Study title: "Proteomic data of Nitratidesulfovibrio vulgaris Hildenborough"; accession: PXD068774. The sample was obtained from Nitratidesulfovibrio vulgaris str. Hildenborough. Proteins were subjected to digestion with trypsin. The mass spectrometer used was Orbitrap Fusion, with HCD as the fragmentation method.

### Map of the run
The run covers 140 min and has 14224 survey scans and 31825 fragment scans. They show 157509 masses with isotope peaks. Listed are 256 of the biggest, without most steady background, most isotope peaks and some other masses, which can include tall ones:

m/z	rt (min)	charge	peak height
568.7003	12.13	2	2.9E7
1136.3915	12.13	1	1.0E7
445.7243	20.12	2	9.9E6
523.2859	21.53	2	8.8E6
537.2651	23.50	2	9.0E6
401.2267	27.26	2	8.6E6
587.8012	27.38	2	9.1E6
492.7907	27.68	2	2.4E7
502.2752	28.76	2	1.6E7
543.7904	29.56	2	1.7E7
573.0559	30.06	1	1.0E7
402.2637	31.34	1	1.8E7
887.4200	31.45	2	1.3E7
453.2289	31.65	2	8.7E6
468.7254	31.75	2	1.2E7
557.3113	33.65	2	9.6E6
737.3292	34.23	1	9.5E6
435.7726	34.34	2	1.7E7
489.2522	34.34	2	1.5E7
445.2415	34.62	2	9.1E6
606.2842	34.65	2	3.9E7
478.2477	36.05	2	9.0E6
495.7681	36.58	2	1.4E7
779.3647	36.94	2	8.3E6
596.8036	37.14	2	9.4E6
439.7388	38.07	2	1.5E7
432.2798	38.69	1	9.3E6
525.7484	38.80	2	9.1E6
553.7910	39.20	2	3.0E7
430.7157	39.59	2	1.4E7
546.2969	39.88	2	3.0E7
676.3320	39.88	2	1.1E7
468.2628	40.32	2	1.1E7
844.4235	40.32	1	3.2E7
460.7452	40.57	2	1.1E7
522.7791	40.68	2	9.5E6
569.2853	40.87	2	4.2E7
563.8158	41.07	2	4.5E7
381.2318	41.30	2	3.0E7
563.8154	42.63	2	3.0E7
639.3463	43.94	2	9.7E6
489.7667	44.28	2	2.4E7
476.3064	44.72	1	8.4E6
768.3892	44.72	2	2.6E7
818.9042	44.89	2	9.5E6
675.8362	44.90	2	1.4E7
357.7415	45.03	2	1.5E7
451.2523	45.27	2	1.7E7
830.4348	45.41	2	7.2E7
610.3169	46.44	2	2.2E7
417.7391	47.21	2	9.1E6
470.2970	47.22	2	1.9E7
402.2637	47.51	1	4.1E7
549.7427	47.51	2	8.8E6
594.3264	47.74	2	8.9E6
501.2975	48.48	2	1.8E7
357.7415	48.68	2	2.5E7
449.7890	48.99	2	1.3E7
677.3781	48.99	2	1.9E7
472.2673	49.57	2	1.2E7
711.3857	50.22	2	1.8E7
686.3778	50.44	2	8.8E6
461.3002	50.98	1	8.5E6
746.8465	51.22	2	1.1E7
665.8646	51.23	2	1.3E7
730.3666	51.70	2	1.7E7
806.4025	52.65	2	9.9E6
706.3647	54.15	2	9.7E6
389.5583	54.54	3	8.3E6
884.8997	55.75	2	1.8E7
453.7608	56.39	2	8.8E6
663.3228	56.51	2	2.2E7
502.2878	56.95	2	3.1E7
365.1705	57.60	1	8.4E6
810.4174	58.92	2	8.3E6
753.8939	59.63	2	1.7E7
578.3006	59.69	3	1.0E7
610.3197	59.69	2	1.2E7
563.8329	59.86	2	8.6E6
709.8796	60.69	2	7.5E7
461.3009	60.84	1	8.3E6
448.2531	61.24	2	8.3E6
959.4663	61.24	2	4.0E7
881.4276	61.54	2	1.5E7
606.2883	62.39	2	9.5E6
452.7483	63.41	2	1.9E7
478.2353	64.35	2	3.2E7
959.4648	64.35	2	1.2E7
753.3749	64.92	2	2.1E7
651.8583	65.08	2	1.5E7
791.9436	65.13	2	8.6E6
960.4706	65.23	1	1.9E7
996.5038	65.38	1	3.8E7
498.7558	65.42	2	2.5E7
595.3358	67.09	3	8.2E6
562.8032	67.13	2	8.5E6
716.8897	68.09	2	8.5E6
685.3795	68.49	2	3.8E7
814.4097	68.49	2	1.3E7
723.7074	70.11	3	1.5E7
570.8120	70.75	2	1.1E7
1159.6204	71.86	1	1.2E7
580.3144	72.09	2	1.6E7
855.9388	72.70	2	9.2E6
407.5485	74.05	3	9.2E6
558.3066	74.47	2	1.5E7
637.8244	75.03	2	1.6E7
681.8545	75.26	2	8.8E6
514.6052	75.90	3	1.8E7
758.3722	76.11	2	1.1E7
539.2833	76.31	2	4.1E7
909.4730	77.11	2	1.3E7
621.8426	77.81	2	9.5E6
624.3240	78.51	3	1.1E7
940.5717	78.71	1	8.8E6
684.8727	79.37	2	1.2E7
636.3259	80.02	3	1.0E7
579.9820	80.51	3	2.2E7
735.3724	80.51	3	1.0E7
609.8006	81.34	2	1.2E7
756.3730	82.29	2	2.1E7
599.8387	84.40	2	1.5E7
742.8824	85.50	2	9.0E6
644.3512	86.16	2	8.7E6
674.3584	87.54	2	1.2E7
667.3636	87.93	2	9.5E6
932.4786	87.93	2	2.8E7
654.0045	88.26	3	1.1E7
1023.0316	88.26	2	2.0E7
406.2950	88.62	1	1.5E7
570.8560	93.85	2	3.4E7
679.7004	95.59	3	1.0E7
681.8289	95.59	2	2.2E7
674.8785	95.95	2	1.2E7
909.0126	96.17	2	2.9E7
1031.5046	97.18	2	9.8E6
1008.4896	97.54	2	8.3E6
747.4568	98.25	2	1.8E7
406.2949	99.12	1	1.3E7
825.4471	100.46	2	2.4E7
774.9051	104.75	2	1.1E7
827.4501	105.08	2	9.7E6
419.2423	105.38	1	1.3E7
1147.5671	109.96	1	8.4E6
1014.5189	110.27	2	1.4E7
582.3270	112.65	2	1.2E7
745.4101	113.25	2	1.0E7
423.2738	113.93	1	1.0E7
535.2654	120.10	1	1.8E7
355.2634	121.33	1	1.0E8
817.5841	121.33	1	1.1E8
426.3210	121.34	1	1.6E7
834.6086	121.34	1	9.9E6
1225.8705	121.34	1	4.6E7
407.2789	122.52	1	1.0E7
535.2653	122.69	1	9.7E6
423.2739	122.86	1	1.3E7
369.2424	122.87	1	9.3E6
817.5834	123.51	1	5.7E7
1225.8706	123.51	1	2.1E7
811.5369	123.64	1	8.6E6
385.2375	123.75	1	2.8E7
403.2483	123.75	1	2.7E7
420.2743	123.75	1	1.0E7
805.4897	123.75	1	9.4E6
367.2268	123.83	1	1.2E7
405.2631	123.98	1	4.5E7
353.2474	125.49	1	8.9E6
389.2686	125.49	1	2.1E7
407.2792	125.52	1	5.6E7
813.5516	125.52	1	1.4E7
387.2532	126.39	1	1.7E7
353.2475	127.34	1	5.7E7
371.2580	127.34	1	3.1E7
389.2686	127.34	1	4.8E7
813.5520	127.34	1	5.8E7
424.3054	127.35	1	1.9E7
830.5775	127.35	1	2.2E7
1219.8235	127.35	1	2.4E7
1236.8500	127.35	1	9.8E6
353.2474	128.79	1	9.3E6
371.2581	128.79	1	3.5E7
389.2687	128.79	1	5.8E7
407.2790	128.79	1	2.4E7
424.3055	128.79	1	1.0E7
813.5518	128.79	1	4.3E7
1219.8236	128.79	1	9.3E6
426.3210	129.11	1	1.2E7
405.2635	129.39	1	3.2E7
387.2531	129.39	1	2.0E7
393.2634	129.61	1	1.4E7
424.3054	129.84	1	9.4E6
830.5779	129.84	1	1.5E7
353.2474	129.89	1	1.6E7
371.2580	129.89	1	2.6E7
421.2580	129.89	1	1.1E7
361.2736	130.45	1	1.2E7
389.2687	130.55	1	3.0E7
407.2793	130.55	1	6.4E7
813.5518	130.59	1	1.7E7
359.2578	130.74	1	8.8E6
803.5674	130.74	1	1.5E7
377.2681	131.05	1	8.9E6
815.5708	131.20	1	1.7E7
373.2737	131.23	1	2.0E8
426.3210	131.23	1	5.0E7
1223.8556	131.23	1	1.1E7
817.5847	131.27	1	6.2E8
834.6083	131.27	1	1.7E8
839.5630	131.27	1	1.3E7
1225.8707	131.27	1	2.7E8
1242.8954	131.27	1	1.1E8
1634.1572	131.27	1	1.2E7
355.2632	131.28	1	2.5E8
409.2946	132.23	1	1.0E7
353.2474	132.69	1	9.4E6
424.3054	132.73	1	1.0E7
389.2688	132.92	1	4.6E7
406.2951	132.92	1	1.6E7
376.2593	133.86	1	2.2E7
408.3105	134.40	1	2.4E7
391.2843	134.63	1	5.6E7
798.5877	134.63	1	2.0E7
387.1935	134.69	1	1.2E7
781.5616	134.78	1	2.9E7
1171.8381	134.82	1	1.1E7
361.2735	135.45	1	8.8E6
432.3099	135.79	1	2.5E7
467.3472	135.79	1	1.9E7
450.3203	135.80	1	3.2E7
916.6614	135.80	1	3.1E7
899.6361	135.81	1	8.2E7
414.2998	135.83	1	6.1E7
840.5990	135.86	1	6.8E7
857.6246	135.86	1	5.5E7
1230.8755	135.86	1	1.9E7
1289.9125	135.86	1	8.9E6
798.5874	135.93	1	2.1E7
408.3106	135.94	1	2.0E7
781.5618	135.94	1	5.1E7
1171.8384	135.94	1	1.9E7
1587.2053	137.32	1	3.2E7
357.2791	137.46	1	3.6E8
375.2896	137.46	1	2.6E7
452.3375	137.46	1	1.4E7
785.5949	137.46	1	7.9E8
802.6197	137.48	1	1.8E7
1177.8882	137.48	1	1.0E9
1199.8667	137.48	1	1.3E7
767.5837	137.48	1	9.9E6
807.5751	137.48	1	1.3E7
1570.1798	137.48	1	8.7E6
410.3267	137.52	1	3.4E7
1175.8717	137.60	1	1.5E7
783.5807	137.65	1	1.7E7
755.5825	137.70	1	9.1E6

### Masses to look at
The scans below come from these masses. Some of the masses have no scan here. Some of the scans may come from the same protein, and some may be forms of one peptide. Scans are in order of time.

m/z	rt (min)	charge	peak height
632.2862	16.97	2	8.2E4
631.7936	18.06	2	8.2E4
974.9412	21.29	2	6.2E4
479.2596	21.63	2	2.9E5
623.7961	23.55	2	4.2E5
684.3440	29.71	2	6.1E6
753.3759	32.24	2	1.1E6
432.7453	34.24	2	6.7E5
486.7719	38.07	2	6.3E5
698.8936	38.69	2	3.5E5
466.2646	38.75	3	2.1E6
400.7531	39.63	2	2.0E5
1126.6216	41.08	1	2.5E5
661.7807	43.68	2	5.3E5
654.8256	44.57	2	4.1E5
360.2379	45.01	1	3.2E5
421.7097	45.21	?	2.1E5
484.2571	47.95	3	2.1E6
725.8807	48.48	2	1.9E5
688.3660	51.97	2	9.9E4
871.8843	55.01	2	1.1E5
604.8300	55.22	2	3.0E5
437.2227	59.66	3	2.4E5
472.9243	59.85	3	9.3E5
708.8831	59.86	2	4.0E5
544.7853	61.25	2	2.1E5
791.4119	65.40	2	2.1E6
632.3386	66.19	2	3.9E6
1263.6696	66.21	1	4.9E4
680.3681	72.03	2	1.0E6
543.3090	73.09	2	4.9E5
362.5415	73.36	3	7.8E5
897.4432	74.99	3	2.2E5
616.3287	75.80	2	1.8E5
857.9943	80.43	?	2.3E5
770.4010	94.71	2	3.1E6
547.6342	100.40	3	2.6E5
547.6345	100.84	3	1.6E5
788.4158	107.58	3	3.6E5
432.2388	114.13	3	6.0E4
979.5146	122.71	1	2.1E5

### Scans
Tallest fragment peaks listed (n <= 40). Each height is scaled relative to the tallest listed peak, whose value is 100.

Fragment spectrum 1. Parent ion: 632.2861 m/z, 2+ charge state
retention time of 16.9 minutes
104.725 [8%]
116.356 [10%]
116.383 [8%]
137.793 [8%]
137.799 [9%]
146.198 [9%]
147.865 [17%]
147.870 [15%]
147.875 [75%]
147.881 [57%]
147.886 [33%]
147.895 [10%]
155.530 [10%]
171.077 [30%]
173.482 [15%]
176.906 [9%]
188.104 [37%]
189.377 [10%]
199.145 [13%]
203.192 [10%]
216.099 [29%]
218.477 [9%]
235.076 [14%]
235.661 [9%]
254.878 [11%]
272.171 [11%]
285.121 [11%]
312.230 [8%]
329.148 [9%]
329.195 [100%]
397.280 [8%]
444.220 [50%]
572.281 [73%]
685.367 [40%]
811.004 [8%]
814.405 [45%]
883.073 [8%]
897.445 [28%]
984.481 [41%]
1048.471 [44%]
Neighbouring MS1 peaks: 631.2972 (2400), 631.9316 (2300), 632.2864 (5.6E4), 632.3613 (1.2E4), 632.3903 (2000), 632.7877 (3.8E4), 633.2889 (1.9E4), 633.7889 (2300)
Peaks accounted for: 272.171: y2, 329.195: y3, 444.220: y4, 572.281: y5, 685.367: y6, 814.405: y7, 1048.471: y9, 216.099: b2, 897.445: y8-CH4SO, 984.481: y9-CH4SO, 285.121: b3-H2O, 188.104: a2, 235.076: internal SM[Oxidation]
Best hit: NTSM[Oxidation]EIQN[Deamidated]GPR
Confidence: almost certain
Other contenders: -

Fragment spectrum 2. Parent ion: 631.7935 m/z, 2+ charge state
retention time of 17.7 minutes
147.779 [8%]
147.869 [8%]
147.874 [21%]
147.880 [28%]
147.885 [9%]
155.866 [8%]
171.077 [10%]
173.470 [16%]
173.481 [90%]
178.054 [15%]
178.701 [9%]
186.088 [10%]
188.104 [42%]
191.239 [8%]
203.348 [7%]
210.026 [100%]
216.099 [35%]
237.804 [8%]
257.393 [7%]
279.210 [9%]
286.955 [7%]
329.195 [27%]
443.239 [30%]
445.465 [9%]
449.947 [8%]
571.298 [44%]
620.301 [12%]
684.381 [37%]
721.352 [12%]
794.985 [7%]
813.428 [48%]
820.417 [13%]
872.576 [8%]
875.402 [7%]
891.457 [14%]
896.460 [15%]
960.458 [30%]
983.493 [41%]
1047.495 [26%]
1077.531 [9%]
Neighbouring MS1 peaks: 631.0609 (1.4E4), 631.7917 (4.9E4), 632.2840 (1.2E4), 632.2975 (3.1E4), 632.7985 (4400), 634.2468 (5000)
Compared with scan 1, the neutral mass is about 0.99 Da lighter. The peaks in common include that scan's b2 and y3. Moved by the same mass: that scan's y4 to 443.239, y5 to 571.298, y6 to 684.381, y7 to 813.428, y9 to 1047.495.
Peaks accounted for: 329.195: y3, 443.239: y4, 571.298: y5, 684.381: y6, 813.428: y7, 960.458: y8, 1047.495: y9, 216.099: b2, 896.460: y8-CH4SO, 983.493: y9-CH4SO, 188.104: a2
Best hit: NTSM[Oxidation]EIQNGPR
Confidence: almost certain
Other contenders: -

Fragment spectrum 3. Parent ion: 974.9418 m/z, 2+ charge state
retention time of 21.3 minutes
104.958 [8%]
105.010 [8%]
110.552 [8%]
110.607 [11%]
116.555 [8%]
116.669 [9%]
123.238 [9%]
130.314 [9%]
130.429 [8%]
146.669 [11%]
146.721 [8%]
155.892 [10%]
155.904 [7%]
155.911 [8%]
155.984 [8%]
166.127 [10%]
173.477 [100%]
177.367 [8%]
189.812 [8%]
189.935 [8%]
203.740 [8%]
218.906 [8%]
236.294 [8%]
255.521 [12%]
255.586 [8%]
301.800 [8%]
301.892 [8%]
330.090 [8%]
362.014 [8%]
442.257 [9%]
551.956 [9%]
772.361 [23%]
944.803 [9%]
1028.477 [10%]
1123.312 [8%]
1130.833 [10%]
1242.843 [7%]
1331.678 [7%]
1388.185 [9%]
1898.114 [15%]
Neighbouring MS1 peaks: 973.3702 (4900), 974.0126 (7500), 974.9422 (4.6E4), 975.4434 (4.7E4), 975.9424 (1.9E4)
Peaks accounted for: 772.361: y8, 1028.477: y11
Best hit: [Gln->pyro-Glu]-QQAQAGGPEAGAQPEGDAGAR
Confidence: about even
Other contenders: -

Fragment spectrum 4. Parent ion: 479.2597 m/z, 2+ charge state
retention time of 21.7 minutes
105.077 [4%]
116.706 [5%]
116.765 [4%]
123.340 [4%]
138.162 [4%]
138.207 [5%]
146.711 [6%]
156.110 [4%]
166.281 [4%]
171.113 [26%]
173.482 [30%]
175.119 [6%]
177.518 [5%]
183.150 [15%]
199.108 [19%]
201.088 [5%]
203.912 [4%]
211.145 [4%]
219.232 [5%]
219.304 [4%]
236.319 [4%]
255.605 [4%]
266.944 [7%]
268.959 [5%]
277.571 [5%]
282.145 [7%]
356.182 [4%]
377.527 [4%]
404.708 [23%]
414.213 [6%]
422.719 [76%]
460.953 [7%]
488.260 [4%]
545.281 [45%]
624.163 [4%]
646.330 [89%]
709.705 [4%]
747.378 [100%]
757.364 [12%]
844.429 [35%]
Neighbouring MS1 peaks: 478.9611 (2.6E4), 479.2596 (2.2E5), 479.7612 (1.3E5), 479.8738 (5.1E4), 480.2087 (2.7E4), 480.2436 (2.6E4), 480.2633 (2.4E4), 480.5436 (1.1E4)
Peaks accounted for: 175.119: y1, 488.260: y4, 545.281: y5, 646.330: y6, 747.378: y7, 844.429: y8, 422.719: y8++, 211.145: b2, 414.213: y3-NH3, 183.150: a2, 171.113: internal PT-CO, 199.108: internal PT
Best hit: IPTTGGQQR
Confidence: almost certain
Other contenders: -

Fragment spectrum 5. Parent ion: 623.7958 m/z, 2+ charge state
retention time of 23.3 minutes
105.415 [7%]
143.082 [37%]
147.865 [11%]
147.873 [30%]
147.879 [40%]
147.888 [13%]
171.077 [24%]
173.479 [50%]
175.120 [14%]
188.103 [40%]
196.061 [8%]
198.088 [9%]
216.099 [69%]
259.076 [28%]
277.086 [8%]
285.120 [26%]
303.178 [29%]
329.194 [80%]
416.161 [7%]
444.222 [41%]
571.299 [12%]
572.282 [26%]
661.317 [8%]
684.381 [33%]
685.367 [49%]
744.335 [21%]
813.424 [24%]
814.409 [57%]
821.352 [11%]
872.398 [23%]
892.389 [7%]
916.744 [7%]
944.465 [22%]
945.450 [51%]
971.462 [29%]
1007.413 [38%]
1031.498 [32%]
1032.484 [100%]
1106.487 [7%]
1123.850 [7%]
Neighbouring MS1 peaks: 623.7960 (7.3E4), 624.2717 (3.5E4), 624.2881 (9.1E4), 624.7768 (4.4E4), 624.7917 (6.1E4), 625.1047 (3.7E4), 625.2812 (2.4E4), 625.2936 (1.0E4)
Against scan 2, the neutral mass is about 16.00 Da lighter. The peaks in common include scan 2's b2, y3, y5, y6 and y7. Shifted by that mass: scan 2's y8 to 944.465, y9 to 1031.498.
Peaks accounted for: 175.120: y1, 329.194: y3, 571.299: y5, 684.381: y6, 813.424: y7, 944.465: y8, 1031.498: y9, 216.099: b2, 198.088: b2-H2O, 285.120: b3-H2O, 416.161: b4-H2O, 188.103: a2
Best hit: NTSMEIQNGPR
Confidence: almost certain
Other contenders: -
Another precursor seems to contribute: AAVDAC[Carbamidomethyl]IDEER, 2+, precursor 624.78. Ions: 143.082: b2, 661.317: y5, 821.352: y6, 892.389: y7, 1007.413: y8, 1106.487: y9

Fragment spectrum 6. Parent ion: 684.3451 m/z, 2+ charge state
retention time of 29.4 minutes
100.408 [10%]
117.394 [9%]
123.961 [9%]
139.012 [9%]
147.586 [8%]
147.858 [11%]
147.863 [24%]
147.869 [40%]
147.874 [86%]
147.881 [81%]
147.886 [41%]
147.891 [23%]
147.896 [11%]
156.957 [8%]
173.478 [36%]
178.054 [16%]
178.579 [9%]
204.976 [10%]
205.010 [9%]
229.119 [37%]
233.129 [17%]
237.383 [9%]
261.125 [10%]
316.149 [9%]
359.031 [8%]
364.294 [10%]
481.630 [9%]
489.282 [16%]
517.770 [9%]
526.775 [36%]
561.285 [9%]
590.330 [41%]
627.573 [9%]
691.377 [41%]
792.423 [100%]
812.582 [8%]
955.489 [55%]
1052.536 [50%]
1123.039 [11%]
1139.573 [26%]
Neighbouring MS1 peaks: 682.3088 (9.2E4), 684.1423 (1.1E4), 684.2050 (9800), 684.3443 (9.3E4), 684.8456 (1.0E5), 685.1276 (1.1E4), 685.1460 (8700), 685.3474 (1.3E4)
Peaks accounted for: 489.282: y5, 590.330: y6, 691.377: y7, 792.423: y8, 955.489: y9, 1052.536: y10, 526.775: y10++, 1139.573: y11, 229.119: b2, 316.149: b3, 517.770: y10-H2O++, 561.285: y11-H2O++, 233.129: internal PY-CO, 261.125: internal PY
Best hit: LDSPYTTTGTVGR
Confidence: almost certain
Other contenders: -

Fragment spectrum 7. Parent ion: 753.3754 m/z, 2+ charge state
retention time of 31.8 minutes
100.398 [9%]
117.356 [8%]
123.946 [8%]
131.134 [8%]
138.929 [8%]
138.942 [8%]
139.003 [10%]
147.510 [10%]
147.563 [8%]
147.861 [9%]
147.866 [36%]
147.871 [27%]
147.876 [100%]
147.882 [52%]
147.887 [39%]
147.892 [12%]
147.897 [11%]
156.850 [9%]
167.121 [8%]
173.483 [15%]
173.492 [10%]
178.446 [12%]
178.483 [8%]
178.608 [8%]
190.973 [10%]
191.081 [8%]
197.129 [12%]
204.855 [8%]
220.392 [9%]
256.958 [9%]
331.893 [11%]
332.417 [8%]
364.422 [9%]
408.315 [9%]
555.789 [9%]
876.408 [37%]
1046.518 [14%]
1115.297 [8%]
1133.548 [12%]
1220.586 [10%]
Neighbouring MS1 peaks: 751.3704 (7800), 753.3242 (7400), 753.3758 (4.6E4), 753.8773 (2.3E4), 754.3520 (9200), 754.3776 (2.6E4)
Peaks accounted for: 876.408: y7, 1046.518: y9, 1133.548: y10, 1220.586: y11, 197.129: b2-H2O
Best hit: ITASSGLSEDEIQR
Confidence: highly likely
Other contenders: -

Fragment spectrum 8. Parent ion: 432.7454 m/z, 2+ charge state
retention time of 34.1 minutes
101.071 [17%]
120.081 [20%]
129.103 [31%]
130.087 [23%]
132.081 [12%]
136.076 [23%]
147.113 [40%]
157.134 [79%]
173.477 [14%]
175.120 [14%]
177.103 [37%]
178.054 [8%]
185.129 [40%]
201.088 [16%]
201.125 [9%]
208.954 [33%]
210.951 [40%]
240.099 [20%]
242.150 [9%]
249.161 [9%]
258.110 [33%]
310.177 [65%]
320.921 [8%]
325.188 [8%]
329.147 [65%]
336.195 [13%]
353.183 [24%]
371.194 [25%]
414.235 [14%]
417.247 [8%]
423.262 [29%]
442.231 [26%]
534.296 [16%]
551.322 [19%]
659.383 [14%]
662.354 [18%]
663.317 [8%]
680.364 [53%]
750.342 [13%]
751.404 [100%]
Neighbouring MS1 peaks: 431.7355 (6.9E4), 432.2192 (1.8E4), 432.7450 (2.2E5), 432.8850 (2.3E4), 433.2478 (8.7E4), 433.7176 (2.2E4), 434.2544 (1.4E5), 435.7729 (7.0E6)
Peaks accounted for: 147.113: y1, 310.177: y2, 423.262: y3, 551.322: y4, 680.364: y5, 751.404: y6, 185.129: b2, 442.231: b4, 129.103: y1-H2O, 130.087: y1-NH3, 534.296: y4-NH3, 662.354: y5-H2O, 157.134: a2, 414.235: a4, 201.088: internal AE, 240.099: internal EQ-H2O, 242.150: internal QL, 258.110: internal EQ, 329.147: internal AEQ, 353.183: internal EQL-H2O, 371.194: internal EQL, 101.071: imm. Q, 136.076: imm. Y
Best hit: LAEQLYK
Confidence: almost certain
Other contenders: -

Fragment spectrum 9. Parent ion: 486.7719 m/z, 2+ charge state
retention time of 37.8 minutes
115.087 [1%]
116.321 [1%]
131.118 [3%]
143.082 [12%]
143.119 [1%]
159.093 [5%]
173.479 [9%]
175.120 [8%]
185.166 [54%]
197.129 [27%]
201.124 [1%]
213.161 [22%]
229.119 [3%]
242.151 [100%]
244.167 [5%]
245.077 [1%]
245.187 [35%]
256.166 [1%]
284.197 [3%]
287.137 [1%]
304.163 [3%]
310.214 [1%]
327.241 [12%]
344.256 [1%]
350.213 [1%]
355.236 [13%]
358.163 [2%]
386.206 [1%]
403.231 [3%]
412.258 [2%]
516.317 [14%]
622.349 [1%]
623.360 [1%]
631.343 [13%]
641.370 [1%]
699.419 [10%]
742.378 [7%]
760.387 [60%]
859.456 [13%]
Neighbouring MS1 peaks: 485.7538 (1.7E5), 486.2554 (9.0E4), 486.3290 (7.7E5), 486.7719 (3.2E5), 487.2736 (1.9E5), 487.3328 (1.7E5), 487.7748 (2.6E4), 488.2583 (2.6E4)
Peaks accounted for: 175.120: y1, 304.163: y2, 403.231: y3, 516.317: y4, 631.343: y5, 760.387: y6, 859.456: y7, 213.161: b2, 287.137: y2-NH3, 386.206: y3-NH3, 742.378: y6-H2O, 185.166: a2, 201.124: internal VE-CO, 229.119: internal VE, 245.077: internal ED, 358.163: internal EDL
Best hit: LVEDLVER
Confidence: almost certain
Other contenders: -

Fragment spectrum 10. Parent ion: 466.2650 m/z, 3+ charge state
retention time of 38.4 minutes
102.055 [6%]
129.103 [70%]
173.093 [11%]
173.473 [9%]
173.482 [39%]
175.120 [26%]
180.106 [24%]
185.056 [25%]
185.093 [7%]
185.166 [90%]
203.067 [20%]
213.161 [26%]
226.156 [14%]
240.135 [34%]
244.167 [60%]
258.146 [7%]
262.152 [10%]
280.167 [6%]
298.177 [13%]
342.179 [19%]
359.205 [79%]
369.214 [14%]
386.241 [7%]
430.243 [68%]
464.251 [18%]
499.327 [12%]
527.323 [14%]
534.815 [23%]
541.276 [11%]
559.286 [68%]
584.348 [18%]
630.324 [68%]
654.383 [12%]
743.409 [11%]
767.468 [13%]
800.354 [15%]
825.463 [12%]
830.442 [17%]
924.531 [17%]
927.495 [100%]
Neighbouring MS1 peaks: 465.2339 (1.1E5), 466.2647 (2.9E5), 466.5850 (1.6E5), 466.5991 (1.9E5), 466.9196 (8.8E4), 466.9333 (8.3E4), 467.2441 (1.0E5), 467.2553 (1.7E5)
Peaks accounted for: 175.120: y1, 262.152: y2, 359.205: y3, 180.106: y3++, 430.243: y4, 559.286: y5, 630.324: y6, 743.409: y7, 830.442: y8, 927.495: y9, 464.251: y9++, 213.161: b2, 654.383: b6, 767.468: b7, 342.179: y3-NH3, 541.276: y5-H2O, 185.166: a2, 185.093: internal PS, 226.156: internal KP, 240.135: internal EK-H2O, 258.146: internal EK, 280.167: internal PSI-H2O, 298.177: internal PSI, 369.214: internal PSIA, 102.055: imm. E
Best hit: LVEKPSIAEAPSR
Confidence: almost certain
Other contenders: -

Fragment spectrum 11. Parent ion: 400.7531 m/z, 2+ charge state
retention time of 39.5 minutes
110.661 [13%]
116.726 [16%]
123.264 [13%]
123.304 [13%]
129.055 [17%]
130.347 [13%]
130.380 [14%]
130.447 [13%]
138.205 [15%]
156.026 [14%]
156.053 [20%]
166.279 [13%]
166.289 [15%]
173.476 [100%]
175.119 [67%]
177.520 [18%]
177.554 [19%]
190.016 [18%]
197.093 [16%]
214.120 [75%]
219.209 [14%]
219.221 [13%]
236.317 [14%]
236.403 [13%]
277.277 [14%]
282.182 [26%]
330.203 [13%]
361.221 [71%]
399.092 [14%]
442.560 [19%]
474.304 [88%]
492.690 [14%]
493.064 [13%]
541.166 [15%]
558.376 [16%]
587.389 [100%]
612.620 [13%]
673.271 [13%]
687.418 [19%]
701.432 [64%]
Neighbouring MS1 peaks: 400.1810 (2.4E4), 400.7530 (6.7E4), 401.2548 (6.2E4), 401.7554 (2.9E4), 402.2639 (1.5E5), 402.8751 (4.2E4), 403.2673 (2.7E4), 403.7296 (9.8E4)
Peaks accounted for: 175.119: y1, 361.221: y3, 474.304: y4, 587.389: y5, 701.432: y6, 214.120: b2, 197.093: b2-NH3
Best hit: VNIISVR
Confidence: almost certain
Other contenders: -

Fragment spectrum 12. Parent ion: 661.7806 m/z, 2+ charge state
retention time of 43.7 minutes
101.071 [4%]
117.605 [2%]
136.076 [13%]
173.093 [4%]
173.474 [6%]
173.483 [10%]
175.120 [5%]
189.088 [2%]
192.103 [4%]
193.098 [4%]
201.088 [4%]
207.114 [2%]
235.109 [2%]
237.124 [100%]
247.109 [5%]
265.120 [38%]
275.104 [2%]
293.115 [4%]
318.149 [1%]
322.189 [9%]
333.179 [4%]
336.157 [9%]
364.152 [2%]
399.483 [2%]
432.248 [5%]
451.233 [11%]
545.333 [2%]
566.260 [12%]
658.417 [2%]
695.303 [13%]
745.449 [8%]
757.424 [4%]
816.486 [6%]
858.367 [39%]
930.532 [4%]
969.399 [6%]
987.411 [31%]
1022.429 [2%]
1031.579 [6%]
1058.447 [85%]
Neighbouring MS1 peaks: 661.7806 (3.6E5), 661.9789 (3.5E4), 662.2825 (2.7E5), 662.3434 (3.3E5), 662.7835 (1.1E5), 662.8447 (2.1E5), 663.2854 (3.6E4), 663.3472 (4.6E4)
Peaks accounted for: 175.120: y1, 322.189: y2, 451.233: y3, 566.260: y4, 695.303: y5, 858.367: y6, 987.411: y7, 1058.447: y8, 265.120: b2, 336.157: b3, 969.399: y7-H2O, 247.109: b2-H2O, 318.149: b3-H2O, 237.124: a2, 173.093: internal AE-CO, 201.088: internal AE, 207.114: internal YA-CO, 235.109: internal YA, 364.152: internal YAE, 136.076: imm. Y
Best hit: TYAEYEDEFR
Confidence: almost certain
Other contenders: -
Another precursor seems to contribute: EYTNASLIVGEK, 2+, precursor 662.34. Ions: 293.115: b2, 333.179: y3, 432.248: y4, 545.333: y5, 658.417: y6, 745.449: y7, 816.486: y8, 930.532: y9, 1031.579: y10

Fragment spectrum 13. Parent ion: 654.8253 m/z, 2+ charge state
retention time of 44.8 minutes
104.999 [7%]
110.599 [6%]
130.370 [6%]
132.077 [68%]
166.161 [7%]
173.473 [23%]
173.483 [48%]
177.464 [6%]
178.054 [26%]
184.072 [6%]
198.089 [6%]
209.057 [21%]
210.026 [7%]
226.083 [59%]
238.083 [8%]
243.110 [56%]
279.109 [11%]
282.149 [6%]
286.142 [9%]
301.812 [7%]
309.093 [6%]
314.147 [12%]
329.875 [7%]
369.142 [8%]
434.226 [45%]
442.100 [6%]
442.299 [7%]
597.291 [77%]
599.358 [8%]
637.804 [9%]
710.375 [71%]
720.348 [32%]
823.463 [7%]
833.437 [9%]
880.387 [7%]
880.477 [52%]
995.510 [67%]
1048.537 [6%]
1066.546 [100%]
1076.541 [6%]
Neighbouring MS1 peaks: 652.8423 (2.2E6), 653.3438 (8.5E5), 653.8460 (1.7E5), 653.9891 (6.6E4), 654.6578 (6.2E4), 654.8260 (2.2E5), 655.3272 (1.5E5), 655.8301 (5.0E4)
Peaks accounted for: 434.226: y4, 597.291: y5, 710.375: y6, 823.463: y7, 880.477: y8, 995.510: y9, 1066.546: y10, 243.110: b2, 314.147: b3, 1048.537: y10-H2O, 226.083: b2-NH3, 286.142: internal DGL
Best hit: NQADGLIYGTEK
Confidence: almost certain
Other contenders: -

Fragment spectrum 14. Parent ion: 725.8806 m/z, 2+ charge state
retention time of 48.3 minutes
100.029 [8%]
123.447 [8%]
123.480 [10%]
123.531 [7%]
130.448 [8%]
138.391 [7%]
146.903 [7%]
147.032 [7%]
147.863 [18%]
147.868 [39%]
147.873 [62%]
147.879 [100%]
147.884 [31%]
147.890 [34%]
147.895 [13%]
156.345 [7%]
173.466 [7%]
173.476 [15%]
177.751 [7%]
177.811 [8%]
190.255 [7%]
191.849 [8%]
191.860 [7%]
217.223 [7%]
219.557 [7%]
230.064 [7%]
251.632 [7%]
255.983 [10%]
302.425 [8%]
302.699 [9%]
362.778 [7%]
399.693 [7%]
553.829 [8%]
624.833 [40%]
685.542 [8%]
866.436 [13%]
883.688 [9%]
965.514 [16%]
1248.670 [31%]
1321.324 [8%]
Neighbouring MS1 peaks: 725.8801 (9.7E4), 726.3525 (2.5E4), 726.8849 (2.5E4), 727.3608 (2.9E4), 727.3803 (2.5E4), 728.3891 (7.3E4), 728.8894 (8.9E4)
Peaks accounted for: 866.436: y7, 965.514: y8, 1248.670: y11, 624.833: y11++
Best hit: TTPSVVAFTDKER
Confidence: highly likely
Other contenders: -

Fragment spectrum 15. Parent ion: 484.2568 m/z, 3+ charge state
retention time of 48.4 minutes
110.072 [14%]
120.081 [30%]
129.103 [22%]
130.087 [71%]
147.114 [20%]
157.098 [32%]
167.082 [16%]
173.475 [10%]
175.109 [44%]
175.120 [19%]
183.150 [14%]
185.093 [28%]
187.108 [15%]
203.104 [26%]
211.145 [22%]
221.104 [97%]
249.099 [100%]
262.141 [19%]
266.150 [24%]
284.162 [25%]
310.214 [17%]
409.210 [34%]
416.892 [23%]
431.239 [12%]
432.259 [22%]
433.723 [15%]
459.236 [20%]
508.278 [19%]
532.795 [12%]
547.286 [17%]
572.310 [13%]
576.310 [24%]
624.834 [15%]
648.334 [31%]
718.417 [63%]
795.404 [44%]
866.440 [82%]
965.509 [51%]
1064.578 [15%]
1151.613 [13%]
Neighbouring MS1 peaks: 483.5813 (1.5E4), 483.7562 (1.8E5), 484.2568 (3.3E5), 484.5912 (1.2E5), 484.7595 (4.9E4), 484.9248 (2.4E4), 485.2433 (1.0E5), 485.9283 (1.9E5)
The same neutral mass as scan 14, in a different charge state and at about the same time. Shared peaks include that scan's y7, y8 and y11++.
Peaks accounted for: 175.120: y1, 432.259: y3, 547.286: y4, 648.334: y5, 795.404: y6, 866.440: y7, 433.723: y7++, 965.509: y8, 1064.578: y9, 532.795: y9++, 1151.613: y10, 576.310: y10++, 624.834: y11++, 416.892: y11+++, 203.104: b2, 185.093: b2-H2O, 175.109: a2, 187.108: internal SV, 266.150: internal PSV-H2O, 284.162: internal PSV, 120.081: imm. F
Best hit: TTPSVVAFTDKER
Confidence: almost certain
Other contenders: -

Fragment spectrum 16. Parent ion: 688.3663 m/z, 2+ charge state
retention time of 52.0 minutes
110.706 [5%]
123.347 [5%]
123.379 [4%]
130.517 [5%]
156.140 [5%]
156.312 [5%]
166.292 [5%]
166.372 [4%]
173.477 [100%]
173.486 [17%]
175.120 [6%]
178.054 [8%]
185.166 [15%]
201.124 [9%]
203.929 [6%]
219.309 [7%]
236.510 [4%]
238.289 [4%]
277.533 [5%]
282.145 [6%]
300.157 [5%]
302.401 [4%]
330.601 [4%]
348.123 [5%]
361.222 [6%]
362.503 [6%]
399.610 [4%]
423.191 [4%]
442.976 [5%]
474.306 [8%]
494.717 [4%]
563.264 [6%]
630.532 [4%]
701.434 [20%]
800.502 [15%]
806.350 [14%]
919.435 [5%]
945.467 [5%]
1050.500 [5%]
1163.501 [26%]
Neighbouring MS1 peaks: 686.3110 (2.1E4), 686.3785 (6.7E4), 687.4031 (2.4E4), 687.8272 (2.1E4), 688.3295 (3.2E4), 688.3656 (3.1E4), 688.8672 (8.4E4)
Compared with scan 11, the neutral mass is about 575.23 Da heavier. Shared peaks include that scan's y1, y3, y4 and y6.
Peaks accounted for: 175.120: y1, 361.222: y3, 474.306: y4, 701.434: y6, 800.502: y7, 300.157: b3, 282.145: b3-H2O, 201.124: a2
Best hit: EVAEM[Oxidation]VNIISVR
Confidence: almost certain
Other contenders: -
Another precursor seems to contribute: LVDELNELC[Carbamidomethyl]DR, 2+, precursor 688.33. Ions: 563.264: y4, 806.350: y6, 919.435: y7, 1163.501: y9

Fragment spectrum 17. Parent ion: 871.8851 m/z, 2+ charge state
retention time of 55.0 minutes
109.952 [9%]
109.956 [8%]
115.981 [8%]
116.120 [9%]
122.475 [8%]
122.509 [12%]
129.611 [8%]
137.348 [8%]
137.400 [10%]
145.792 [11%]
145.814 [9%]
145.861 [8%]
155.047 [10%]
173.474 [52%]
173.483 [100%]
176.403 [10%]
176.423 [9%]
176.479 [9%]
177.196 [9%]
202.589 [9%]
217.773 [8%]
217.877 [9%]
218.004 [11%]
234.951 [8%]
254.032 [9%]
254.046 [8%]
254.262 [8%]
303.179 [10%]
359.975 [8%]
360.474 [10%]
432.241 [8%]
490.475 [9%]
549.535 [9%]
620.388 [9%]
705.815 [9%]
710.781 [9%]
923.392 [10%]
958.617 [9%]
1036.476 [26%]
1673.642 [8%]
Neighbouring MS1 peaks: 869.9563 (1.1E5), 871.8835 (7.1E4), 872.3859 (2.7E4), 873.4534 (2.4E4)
Peaks accounted for: 303.179: y2, 923.392: y8, 1036.476: y9
Best hit: ATNGDTFLGGEDFDQR
Confidence: about even
Other contenders: -

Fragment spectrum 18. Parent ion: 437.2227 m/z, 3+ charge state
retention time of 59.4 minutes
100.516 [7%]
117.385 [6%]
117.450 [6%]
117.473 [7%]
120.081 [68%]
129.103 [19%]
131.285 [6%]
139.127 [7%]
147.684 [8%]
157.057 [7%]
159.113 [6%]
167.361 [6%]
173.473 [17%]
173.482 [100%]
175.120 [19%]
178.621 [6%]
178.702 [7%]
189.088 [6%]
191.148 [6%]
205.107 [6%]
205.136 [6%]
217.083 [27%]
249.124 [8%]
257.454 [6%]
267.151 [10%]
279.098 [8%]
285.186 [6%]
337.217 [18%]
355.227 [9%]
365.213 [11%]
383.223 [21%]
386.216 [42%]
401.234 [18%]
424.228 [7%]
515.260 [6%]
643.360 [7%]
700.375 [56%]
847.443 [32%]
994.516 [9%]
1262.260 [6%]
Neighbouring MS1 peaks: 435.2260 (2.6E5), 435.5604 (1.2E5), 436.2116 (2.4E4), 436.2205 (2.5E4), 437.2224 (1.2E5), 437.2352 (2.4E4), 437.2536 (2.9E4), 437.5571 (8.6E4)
Peaks accounted for: 175.120: y1, 386.216: y3, 515.260: y4, 643.360: y5, 700.375: y6, 847.443: y7, 424.228: y7++, 994.516: y8, 249.124: y4-H2O++, 159.113: a2, 189.088: internal SE-CO, 217.083: internal SE, 120.081: imm. F
Best hit: VSEFFGKEPNR
Confidence: almost certain
Other contenders: -

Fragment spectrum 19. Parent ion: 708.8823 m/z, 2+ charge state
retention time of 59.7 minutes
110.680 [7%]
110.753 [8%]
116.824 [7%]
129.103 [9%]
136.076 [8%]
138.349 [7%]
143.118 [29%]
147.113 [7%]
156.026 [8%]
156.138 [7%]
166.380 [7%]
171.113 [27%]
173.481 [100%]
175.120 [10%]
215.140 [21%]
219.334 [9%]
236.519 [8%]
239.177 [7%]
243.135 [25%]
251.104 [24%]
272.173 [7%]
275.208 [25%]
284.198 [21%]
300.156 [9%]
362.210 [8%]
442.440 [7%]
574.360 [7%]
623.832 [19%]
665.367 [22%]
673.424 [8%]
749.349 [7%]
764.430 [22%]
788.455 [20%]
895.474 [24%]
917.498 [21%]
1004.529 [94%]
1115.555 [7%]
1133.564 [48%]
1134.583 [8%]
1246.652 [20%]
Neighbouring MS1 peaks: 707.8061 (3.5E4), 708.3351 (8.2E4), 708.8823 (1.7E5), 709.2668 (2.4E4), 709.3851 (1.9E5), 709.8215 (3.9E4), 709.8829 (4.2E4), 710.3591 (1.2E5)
Peaks accounted for: 147.113: y1, 275.208: y2, 574.360: y5, 673.424: y6, 788.455: y7, 917.498: y8, 1004.529: y9, 1133.564: y10, 1246.652: y11, 623.832: y11++, 171.113: b2, 284.198: b3, 129.103: y1-H2O, 1115.555: y10-H2O, 143.118: a2, 215.140: internal LE-CO, 243.135: internal LE, 300.156: internal DAI
Best hit: GLLESEDVDAIKK
Confidence: almost certain
Other contenders: -

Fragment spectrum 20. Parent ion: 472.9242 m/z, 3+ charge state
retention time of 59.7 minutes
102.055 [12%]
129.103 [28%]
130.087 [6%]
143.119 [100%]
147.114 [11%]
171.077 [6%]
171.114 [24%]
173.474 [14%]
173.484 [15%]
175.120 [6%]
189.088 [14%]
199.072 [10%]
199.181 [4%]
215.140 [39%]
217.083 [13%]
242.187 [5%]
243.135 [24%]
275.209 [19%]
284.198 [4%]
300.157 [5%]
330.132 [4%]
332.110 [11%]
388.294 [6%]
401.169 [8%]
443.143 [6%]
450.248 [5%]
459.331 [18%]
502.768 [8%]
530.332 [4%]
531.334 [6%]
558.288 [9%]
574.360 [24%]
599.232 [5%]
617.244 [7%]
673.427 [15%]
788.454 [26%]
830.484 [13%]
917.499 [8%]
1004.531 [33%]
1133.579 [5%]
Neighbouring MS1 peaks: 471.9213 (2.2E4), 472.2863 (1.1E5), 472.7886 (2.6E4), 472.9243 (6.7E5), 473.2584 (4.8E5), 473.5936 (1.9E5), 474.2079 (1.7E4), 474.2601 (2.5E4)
The same neutral mass as scan 19, in a different charge state and at about the same time. The peaks in common include scan 19's y1, y2, y5, y6, y7, y8, y9 and y10.
Peaks accounted for: 147.114: y1, 275.209: y2, 388.294: y3, 459.331: y4, 574.360: y5, 673.427: y6, 788.454: y7, 917.499: y8, 1004.531: y9, 502.768: y9++, 1133.579: y10, 171.114: b2, 284.198: b3, 129.103: y1-H2O, 130.087: y1-NH3, 450.248: y8-H2O++, 558.288: y10-H2O++, 143.119: a2, 189.088: internal ES-CO, 199.072: internal ES-H2O, 215.140: internal LE-CO, 217.083: internal ES, 242.187: internal IK, 243.135: internal LE, 300.157: internal DAI, 330.132: internal DVD, 332.110: internal SED, 401.169: internal DVDA, 102.055: imm. E
Best hit: GLLESEDVDAIKK
Confidence: almost certain
Other contenders: -

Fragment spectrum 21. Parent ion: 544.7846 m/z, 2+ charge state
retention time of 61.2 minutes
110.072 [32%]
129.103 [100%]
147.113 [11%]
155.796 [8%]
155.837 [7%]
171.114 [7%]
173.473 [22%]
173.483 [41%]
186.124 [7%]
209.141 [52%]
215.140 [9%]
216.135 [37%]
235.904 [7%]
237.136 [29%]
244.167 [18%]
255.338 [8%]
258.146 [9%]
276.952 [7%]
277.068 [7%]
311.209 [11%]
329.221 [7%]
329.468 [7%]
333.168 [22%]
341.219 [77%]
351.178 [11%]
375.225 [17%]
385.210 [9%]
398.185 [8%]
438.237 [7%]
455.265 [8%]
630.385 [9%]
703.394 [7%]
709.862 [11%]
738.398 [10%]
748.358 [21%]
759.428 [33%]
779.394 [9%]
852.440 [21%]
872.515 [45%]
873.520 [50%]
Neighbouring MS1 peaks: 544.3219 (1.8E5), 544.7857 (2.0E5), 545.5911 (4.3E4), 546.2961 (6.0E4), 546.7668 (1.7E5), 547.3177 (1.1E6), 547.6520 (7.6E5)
Peaks accounted for: 147.113: y1, 244.167: y2, 341.219: y3, 455.265: y4, 738.398: y6, 852.440: y7, 237.136: b2, 351.178: b3, 748.358: b6, 129.103: y1-H2O, 438.237: y4-NH3, 333.168: b3-H2O, 209.141: a2, 398.185: internal NPW, 110.072: imm. H
Best hit: HVNPWNPPK
Confidence: almost certain
Other contenders: -
Another precursor seems to contribute: SKIEAALVEK, 2+, precursor 544.32. Ions: 216.135: b2, 329.221: b3, 375.225: y3, 630.385: y6, 759.428: y7, 872.515: y8

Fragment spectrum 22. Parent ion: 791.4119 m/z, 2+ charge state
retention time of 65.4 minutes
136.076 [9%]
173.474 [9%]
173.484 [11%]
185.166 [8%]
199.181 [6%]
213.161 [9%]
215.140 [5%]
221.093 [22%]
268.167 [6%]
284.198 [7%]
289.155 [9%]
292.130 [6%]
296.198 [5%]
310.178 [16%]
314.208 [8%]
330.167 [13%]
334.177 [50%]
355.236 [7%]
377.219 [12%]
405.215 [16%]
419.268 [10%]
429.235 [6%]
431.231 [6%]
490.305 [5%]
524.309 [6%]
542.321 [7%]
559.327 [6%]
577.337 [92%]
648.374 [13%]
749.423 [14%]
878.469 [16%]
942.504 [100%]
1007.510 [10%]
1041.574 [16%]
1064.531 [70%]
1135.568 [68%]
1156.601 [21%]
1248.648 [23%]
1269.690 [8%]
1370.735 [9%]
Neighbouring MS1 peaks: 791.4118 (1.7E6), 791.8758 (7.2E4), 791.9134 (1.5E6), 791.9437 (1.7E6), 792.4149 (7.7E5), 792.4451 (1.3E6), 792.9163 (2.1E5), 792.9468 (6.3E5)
Peaks accounted for: 310.178: y2, 577.337: y5, 648.374: y6, 749.423: y7, 878.469: y8, 1007.510: y9, 1064.531: y10, 1135.568: y11, 1248.648: y12, 221.093: b2, 334.177: b3, 268.167: internal PGI, 284.198: internal GII, 355.236: internal GIIA, 431.231: internal PGIY, 136.076: imm. Y
Best hit: YGIIAGEETAPGIYK
Confidence: almost certain
Other contenders: -

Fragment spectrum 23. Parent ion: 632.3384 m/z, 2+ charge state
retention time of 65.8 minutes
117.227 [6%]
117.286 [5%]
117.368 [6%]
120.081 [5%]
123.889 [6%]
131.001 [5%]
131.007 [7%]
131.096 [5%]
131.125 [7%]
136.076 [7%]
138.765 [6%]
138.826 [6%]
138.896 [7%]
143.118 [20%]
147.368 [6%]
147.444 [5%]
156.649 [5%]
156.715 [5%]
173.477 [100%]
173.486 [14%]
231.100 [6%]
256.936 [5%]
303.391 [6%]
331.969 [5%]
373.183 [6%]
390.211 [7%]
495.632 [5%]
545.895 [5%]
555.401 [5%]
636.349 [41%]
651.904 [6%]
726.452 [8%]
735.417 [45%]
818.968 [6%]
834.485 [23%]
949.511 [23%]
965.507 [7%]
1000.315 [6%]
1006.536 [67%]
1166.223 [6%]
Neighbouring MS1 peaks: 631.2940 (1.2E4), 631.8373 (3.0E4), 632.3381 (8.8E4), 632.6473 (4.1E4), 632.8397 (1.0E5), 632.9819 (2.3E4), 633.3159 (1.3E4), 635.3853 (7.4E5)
Peaks accounted for: 390.211: y3, 636.349: y5, 735.417: y6, 834.485: y7, 949.511: y8, 1006.536: y9, 373.183: y3-NH3, 120.081: imm. F
Best hit: SGIGDVVFVTNR
Confidence: almost certain
Other contenders: -

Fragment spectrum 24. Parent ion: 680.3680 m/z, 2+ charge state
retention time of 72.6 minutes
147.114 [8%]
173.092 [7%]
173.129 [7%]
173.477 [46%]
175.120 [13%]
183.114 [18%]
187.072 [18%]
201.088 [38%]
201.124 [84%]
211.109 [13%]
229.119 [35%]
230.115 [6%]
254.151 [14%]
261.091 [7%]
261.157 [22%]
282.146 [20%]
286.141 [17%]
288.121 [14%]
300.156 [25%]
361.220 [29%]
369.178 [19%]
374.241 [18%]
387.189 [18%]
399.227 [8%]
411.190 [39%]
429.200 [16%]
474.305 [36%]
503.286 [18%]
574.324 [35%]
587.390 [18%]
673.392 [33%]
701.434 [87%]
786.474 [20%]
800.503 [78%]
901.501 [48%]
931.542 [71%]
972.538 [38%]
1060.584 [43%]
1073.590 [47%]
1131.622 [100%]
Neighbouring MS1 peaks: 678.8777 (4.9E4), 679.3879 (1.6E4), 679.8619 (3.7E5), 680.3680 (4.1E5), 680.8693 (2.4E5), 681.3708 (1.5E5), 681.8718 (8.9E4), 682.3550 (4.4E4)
Relative to scan 16, the neutral mass is about 16.00 Da lighter. The peaks in common include that scan's b3, y1, y3, y4, y6 and y7.
Peaks accounted for: 175.120: y1, 361.220: y3, 474.305: y4, 587.390: y5, 701.434: y6, 800.503: y7, 931.542: y8, 1060.584: y9, 1131.622: y10, 229.119: b2, 300.156: b3, 429.200: b4, 211.109: b2-H2O, 282.146: b3-H2O, 411.190: b4-H2O, 201.124: a2, 173.092: internal AE-CO, 201.088: internal AE, 261.091: internal EM
Best hit: EVAEMVNIISVR
Confidence: almost certain
Other contenders: -
Another precursor seems to contribute: ADVTADIVAELNK, 2+, precursor 679.86. Ions: 147.114: y1, 187.072: b2, 261.157: y2, 286.141: b3, 374.241: y3, 387.189: b4, 503.286: y4, 574.324: y5, 673.392: y6, 786.474: y7, 901.501: y8, 972.538: y9, 1073.590: y10

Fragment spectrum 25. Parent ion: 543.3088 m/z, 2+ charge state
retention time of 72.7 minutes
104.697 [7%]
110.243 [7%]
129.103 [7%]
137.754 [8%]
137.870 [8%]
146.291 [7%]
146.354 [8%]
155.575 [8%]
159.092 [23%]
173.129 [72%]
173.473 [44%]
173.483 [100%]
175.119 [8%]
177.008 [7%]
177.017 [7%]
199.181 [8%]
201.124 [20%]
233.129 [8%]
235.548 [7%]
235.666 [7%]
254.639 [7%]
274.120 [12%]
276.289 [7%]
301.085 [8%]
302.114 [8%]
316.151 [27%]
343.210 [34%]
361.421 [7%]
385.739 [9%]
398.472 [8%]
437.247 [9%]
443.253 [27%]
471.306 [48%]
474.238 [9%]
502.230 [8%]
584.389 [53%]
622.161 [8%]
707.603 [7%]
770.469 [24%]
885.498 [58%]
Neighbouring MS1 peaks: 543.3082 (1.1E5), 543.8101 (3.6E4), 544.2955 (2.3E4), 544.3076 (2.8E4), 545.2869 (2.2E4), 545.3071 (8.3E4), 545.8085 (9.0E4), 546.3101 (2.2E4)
Peaks accounted for: 175.119: y1, 343.210: y3, 471.306: y4, 584.389: y5, 770.469: y6, 385.739: y6++, 885.498: y7, 443.253: y7++, 201.124: b2, 316.151: b3, 502.230: b4, 173.129: a2, 474.238: a4, 274.120: internal DW-CO, 302.114: internal DW, 159.092: imm. W
Best hit: SLDWIKPAR
Confidence: almost certain
Other contenders: -

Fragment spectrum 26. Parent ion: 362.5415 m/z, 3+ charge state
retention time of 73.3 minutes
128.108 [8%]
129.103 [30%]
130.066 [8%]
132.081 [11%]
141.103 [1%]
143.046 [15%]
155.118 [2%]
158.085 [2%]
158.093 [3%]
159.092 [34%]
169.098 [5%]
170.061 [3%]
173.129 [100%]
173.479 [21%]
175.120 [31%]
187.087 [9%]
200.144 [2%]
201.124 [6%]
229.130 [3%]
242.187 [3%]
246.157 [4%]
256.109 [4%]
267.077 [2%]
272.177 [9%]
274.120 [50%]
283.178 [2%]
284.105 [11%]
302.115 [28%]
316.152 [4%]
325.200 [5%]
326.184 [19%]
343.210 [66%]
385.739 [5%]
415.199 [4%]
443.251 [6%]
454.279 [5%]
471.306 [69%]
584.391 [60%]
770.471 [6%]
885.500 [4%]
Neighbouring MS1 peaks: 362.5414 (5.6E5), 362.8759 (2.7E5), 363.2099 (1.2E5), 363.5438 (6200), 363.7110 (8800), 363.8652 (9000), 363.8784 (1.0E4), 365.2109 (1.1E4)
The same neutral mass as scan 25, in a different charge state. The peaks in common include scan 25's y1, y3, y4, y5, y6, y6++, y7 and y7++.
Peaks accounted for: 175.120: y1, 246.157: y2, 343.210: y3, 471.306: y4, 584.391: y5, 770.471: y6, 385.739: y6++, 885.500: y7, 443.251: y7++, 201.124: b2, 316.152: b3, 158.093: y1-NH3, 229.130: y2-NH3, 325.200: y3-H2O, 326.184: y3-NH3, 454.279: y4-NH3, 173.129: a2, 141.103: internal PA-CO, 169.098: internal PA, 242.187: internal IK, 274.120: internal DW-CO, 302.115: internal DW, 415.199: internal LDW, 159.092: imm. W
Best hit: SLDWIKPAR
Confidence: almost certain
Other contenders: -

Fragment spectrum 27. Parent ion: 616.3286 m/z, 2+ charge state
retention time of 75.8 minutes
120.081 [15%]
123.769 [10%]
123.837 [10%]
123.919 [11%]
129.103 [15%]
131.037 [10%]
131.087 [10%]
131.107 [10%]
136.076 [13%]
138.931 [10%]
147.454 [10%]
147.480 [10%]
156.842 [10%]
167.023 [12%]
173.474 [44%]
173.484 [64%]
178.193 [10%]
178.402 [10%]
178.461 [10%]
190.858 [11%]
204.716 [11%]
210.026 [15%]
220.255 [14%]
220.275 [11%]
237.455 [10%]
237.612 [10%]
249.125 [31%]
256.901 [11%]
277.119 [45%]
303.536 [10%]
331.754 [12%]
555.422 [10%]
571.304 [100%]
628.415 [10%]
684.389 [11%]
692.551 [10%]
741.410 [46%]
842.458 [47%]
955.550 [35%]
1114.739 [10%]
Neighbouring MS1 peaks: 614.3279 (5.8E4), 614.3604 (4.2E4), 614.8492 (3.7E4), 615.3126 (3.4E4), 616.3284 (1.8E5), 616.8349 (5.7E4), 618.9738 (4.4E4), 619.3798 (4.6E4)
Peaks accounted for: 571.304: y5, 684.389: y6, 741.410: y7, 842.458: y8, 955.550: y9, 277.119: b2, 249.125: a2, 120.081: imm. F
Best hit: FELTGIPPAMR
Confidence: almost certain
Other contenders: -

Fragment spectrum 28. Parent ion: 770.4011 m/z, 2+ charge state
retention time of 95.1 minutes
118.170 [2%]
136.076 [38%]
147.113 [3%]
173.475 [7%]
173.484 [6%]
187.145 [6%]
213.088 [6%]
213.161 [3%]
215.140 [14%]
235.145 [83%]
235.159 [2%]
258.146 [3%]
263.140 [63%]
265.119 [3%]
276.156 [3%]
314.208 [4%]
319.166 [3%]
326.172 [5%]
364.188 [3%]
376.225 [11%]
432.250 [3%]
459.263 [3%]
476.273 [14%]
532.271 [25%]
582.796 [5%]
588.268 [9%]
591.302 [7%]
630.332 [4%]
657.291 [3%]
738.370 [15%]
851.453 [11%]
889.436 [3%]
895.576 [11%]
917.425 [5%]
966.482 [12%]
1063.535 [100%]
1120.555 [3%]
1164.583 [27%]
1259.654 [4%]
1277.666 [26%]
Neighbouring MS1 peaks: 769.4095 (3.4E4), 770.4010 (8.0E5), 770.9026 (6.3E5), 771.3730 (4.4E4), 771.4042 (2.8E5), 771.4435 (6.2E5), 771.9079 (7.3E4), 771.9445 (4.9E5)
Peaks accounted for: 147.113: y1, 276.156: y2, 476.273: y4, 591.302: y5, 738.370: y6, 851.453: y7, 966.482: y8, 1063.535: y9, 532.271: y9++, 1164.583: y10, 582.796: y10++, 1277.666: y11, 263.140: b2, 376.225: b3, 258.146: y2-H2O, 1259.654: y11-H2O, 630.332: y11-H2O++, 459.263: b4-H2O, 235.145: a2, 187.145: internal LT-CO, 213.088: internal PD, 213.161: internal VL, 215.140: internal LT, 314.208: internal VLT, 326.172: internal PDI, 588.268: internal PDIFD, 136.076: imm. Y
Best hit: YVLTPDIFDSLEK
Confidence: almost certain
Other contenders: -

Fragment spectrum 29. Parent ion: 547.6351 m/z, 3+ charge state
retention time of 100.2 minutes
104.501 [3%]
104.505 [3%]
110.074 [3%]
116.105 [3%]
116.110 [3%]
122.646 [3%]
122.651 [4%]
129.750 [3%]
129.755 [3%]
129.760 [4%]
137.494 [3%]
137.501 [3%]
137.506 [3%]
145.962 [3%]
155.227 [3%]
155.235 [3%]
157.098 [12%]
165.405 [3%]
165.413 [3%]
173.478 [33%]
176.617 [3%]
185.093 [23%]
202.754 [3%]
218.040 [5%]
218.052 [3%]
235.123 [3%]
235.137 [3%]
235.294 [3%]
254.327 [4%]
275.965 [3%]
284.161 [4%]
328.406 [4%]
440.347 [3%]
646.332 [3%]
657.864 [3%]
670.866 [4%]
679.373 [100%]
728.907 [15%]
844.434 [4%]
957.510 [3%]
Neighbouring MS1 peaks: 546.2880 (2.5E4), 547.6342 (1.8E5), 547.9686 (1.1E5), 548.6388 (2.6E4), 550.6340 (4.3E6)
Peaks accounted for: 646.332: y6, 844.434: y8, 957.510: y9, 679.373: y12++, 728.907: y13++, 185.093: b2, 284.161: b3, 670.866: y12-NH3++, 157.098: a2
Best hit: SPVPFRIPTTGGQQR
Confidence: highly likely
Other contenders: -

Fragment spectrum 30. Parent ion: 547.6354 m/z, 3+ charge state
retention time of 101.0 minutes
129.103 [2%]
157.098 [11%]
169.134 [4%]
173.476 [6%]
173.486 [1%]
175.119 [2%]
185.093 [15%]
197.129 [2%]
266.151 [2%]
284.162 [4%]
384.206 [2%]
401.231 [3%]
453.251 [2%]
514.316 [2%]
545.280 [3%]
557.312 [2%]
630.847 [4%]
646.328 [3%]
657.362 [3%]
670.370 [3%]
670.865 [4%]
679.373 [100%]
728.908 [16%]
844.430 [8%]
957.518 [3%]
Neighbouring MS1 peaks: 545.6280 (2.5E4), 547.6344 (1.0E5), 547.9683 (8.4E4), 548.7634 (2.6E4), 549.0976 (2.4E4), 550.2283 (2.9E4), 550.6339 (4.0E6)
Same precursor as scan 29. Recurring here: that scan's b2, b3, y6, y8, y9, y12++ and y13++.
Peaks accounted for: 175.119: y1, 545.280: y5, 646.328: y6, 844.430: y8, 957.518: y9, 557.312: y10++, 630.847: y11++, 679.373: y12++, 453.251: y12+++, 728.908: y13++, 185.093: b2, 284.162: b3, 670.370: y12-H2O++, 670.865: y12-NH3++, 266.151: b3-H2O, 157.098: a2, 169.134: internal PV-CO, 197.129: internal PV, 401.231: internal PFR, 514.316: internal PFRI
Best hit: SPVPFRIPTTGGQQR
Confidence: almost certain
Other contenders: -

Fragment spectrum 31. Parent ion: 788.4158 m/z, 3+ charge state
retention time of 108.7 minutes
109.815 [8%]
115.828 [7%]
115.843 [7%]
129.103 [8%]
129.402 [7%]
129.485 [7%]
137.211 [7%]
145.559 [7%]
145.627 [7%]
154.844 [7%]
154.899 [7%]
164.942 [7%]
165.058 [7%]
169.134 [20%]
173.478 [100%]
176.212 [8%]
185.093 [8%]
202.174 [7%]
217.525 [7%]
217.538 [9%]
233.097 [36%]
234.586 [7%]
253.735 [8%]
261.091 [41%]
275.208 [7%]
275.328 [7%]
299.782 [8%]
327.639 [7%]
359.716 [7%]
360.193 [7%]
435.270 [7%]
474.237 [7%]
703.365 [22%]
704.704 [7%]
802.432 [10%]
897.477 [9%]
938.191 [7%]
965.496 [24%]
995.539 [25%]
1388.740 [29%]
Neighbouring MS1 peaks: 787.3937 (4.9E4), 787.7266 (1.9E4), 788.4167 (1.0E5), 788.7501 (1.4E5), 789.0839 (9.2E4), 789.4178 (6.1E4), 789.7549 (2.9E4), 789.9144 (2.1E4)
Peaks accounted for: 703.365: y6, 802.432: y7, 965.496: y8, 1388.740: y12, 897.477: y15++, 995.539: y17++, 261.091: b2, 129.103: y1-H2O, 233.097: a2, 360.193: internal PVY, 474.237: internal PVYN
Best hit: EMLPVYNKPVVQYVVEEAQK
Confidence: highly likely
Other contenders: -

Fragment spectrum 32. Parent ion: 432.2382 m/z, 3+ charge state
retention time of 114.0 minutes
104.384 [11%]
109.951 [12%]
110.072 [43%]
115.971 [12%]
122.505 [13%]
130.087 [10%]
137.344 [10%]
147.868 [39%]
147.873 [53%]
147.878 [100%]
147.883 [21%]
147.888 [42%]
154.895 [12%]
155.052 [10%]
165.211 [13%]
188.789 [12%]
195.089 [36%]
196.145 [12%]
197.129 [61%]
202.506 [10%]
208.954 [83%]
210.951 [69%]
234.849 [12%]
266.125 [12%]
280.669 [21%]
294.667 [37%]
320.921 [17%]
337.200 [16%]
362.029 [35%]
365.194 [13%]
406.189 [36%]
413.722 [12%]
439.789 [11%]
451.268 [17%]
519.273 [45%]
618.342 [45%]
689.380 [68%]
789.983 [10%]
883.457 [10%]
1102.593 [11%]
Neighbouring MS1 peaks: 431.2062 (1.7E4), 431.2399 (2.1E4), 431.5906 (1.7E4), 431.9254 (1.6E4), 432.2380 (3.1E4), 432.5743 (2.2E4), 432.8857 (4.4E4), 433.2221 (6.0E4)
Peaks accounted for: 406.189: y3, 519.273: y4, 618.342: y5, 689.380: y6, 413.722: y7++, 883.457: y8, 451.268: b5-H2O, 294.667: b6-H2O++, 1102.593: b11-H2O, 266.125: internal GHA, 365.194: internal GLGH, 110.072: imm. H
Best hit: QLGLGHAVLC[Carbamidomethyl]AR
Confidence: almost certain
Other contenders: -

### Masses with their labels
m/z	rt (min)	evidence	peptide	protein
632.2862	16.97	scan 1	NTSM[Oxidation]EIQN[Deamidated]GPR	Nitrate reductase, gamma subunit, putative (Q72CJ3)
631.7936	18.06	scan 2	NTSM[Oxidation]EIQNGPR	Nitrate reductase, gamma subunit, putative (Q72CJ3)
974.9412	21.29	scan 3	[Gln->pyro-Glu]-QQAQAGGPEAGAQPEGDAGAR (uncertain)	dnaK, if the peptide is right
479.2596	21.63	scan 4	IPTTGGQQR	Nitrate reductase, gamma subunit, putative (Q72CJ3)
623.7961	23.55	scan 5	NTSMEIQNGPR	Nitrate reductase, gamma subunit, putative (Q72CJ3)
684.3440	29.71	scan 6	LDSPYTTTGTVGR	Nitrate reductase, gamma subunit, putative (Q72CJ3)
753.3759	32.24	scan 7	ITASSGLSEDEIQR	dnaK
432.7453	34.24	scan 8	LAEQLYK	dnaK
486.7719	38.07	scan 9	LVEDLVER	dnaK
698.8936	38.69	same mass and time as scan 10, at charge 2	LVEKPSIAEAPSR	galU
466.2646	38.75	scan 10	LVEKPSIAEAPSR	galU
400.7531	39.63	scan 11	VNIISVR	galU
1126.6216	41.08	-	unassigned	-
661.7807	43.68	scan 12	TYAEYEDEFR	Nitrate reductase, gamma subunit, putative (Q72CJ3)
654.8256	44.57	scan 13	NQADGLIYGTEK	dnaK
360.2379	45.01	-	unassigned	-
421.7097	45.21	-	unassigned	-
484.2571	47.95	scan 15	TTPSVVAFTDKER	dnaK
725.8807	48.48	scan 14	TTPSVVAFTDKER	dnaK
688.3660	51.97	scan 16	EVAEM[Oxidation]VNIISVR	galU
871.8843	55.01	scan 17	ATNGDTFLGGEDFDQR (uncertain)	dnaK, if the peptide is right
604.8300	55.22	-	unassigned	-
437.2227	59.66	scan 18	VSEFFGKEPNR	dnaK
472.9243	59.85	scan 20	GLLESEDVDAIKK	dnaK
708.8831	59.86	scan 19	GLLESEDVDAIKK	dnaK
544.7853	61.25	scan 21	HVNPWNPPK	Nitrate reductase, gamma subunit, putative (Q72CJ3)
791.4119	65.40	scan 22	YGIIAGEETAPGIYK	galU
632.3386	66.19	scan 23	SGIGDVVFVTNR	galU
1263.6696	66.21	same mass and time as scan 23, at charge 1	SGIGDVVFVTNR	galU
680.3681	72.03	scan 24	EVAEMVNIISVR	galU
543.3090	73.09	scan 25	SLDWIKPAR	Nitrate reductase, gamma subunit, putative (Q72CJ3)
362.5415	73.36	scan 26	SLDWIKPAR	Nitrate reductase, gamma subunit, putative (Q72CJ3)
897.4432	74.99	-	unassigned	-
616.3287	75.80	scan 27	FELTGIPPAMR	dnaK
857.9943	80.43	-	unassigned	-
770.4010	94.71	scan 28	YVLTPDIFDSLEK	galU
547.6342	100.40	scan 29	SPVPFRIPTTGGQQR	Nitrate reductase, gamma subunit, putative (Q72CJ3)
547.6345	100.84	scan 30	SPVPFRIPTTGGQQR	Nitrate reductase, gamma subunit, putative (Q72CJ3)
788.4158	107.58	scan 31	EMLPVYNKPVVQYVVEEAQK	galU
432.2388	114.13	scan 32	QLGLGHAVLC[Carbamidomethyl]AR	galU
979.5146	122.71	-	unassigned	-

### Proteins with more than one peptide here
- Scans 1, 2, 4, 5, 6, 12, 21, 25, 26, 29 and 30: 7 peptides of Nitrate reductase, gamma subunit, putative (DVU_1290, Q72CJ3). These scans cover residues 53-89, 103-113, 293-301 and 305-314 of its 334 residues.
- Scans 7, 8, 9, 13, 14, 15, 18, 19, 20 and 27: 8 peptides of Chaperone protein DnaK (dnaK, Q72DW8). These scans cover residues 35-47, 303-310, 348-358, 452-462, 496-509, 532-543, 569-581 and 593-599 of its 636 residues. Scans 3 and 17 may belong here too.
- Scans 10, 11, 16, 22, 23, 24, 28, 31 and 32: 8 peptides of UTP--glucose-1-phosphate uridylyltransferase (galU, Q72CK0). These scans cover residues 29-60, 93-104, 108-119, 171-185, 189-201 and 208-220 of its 292 residues.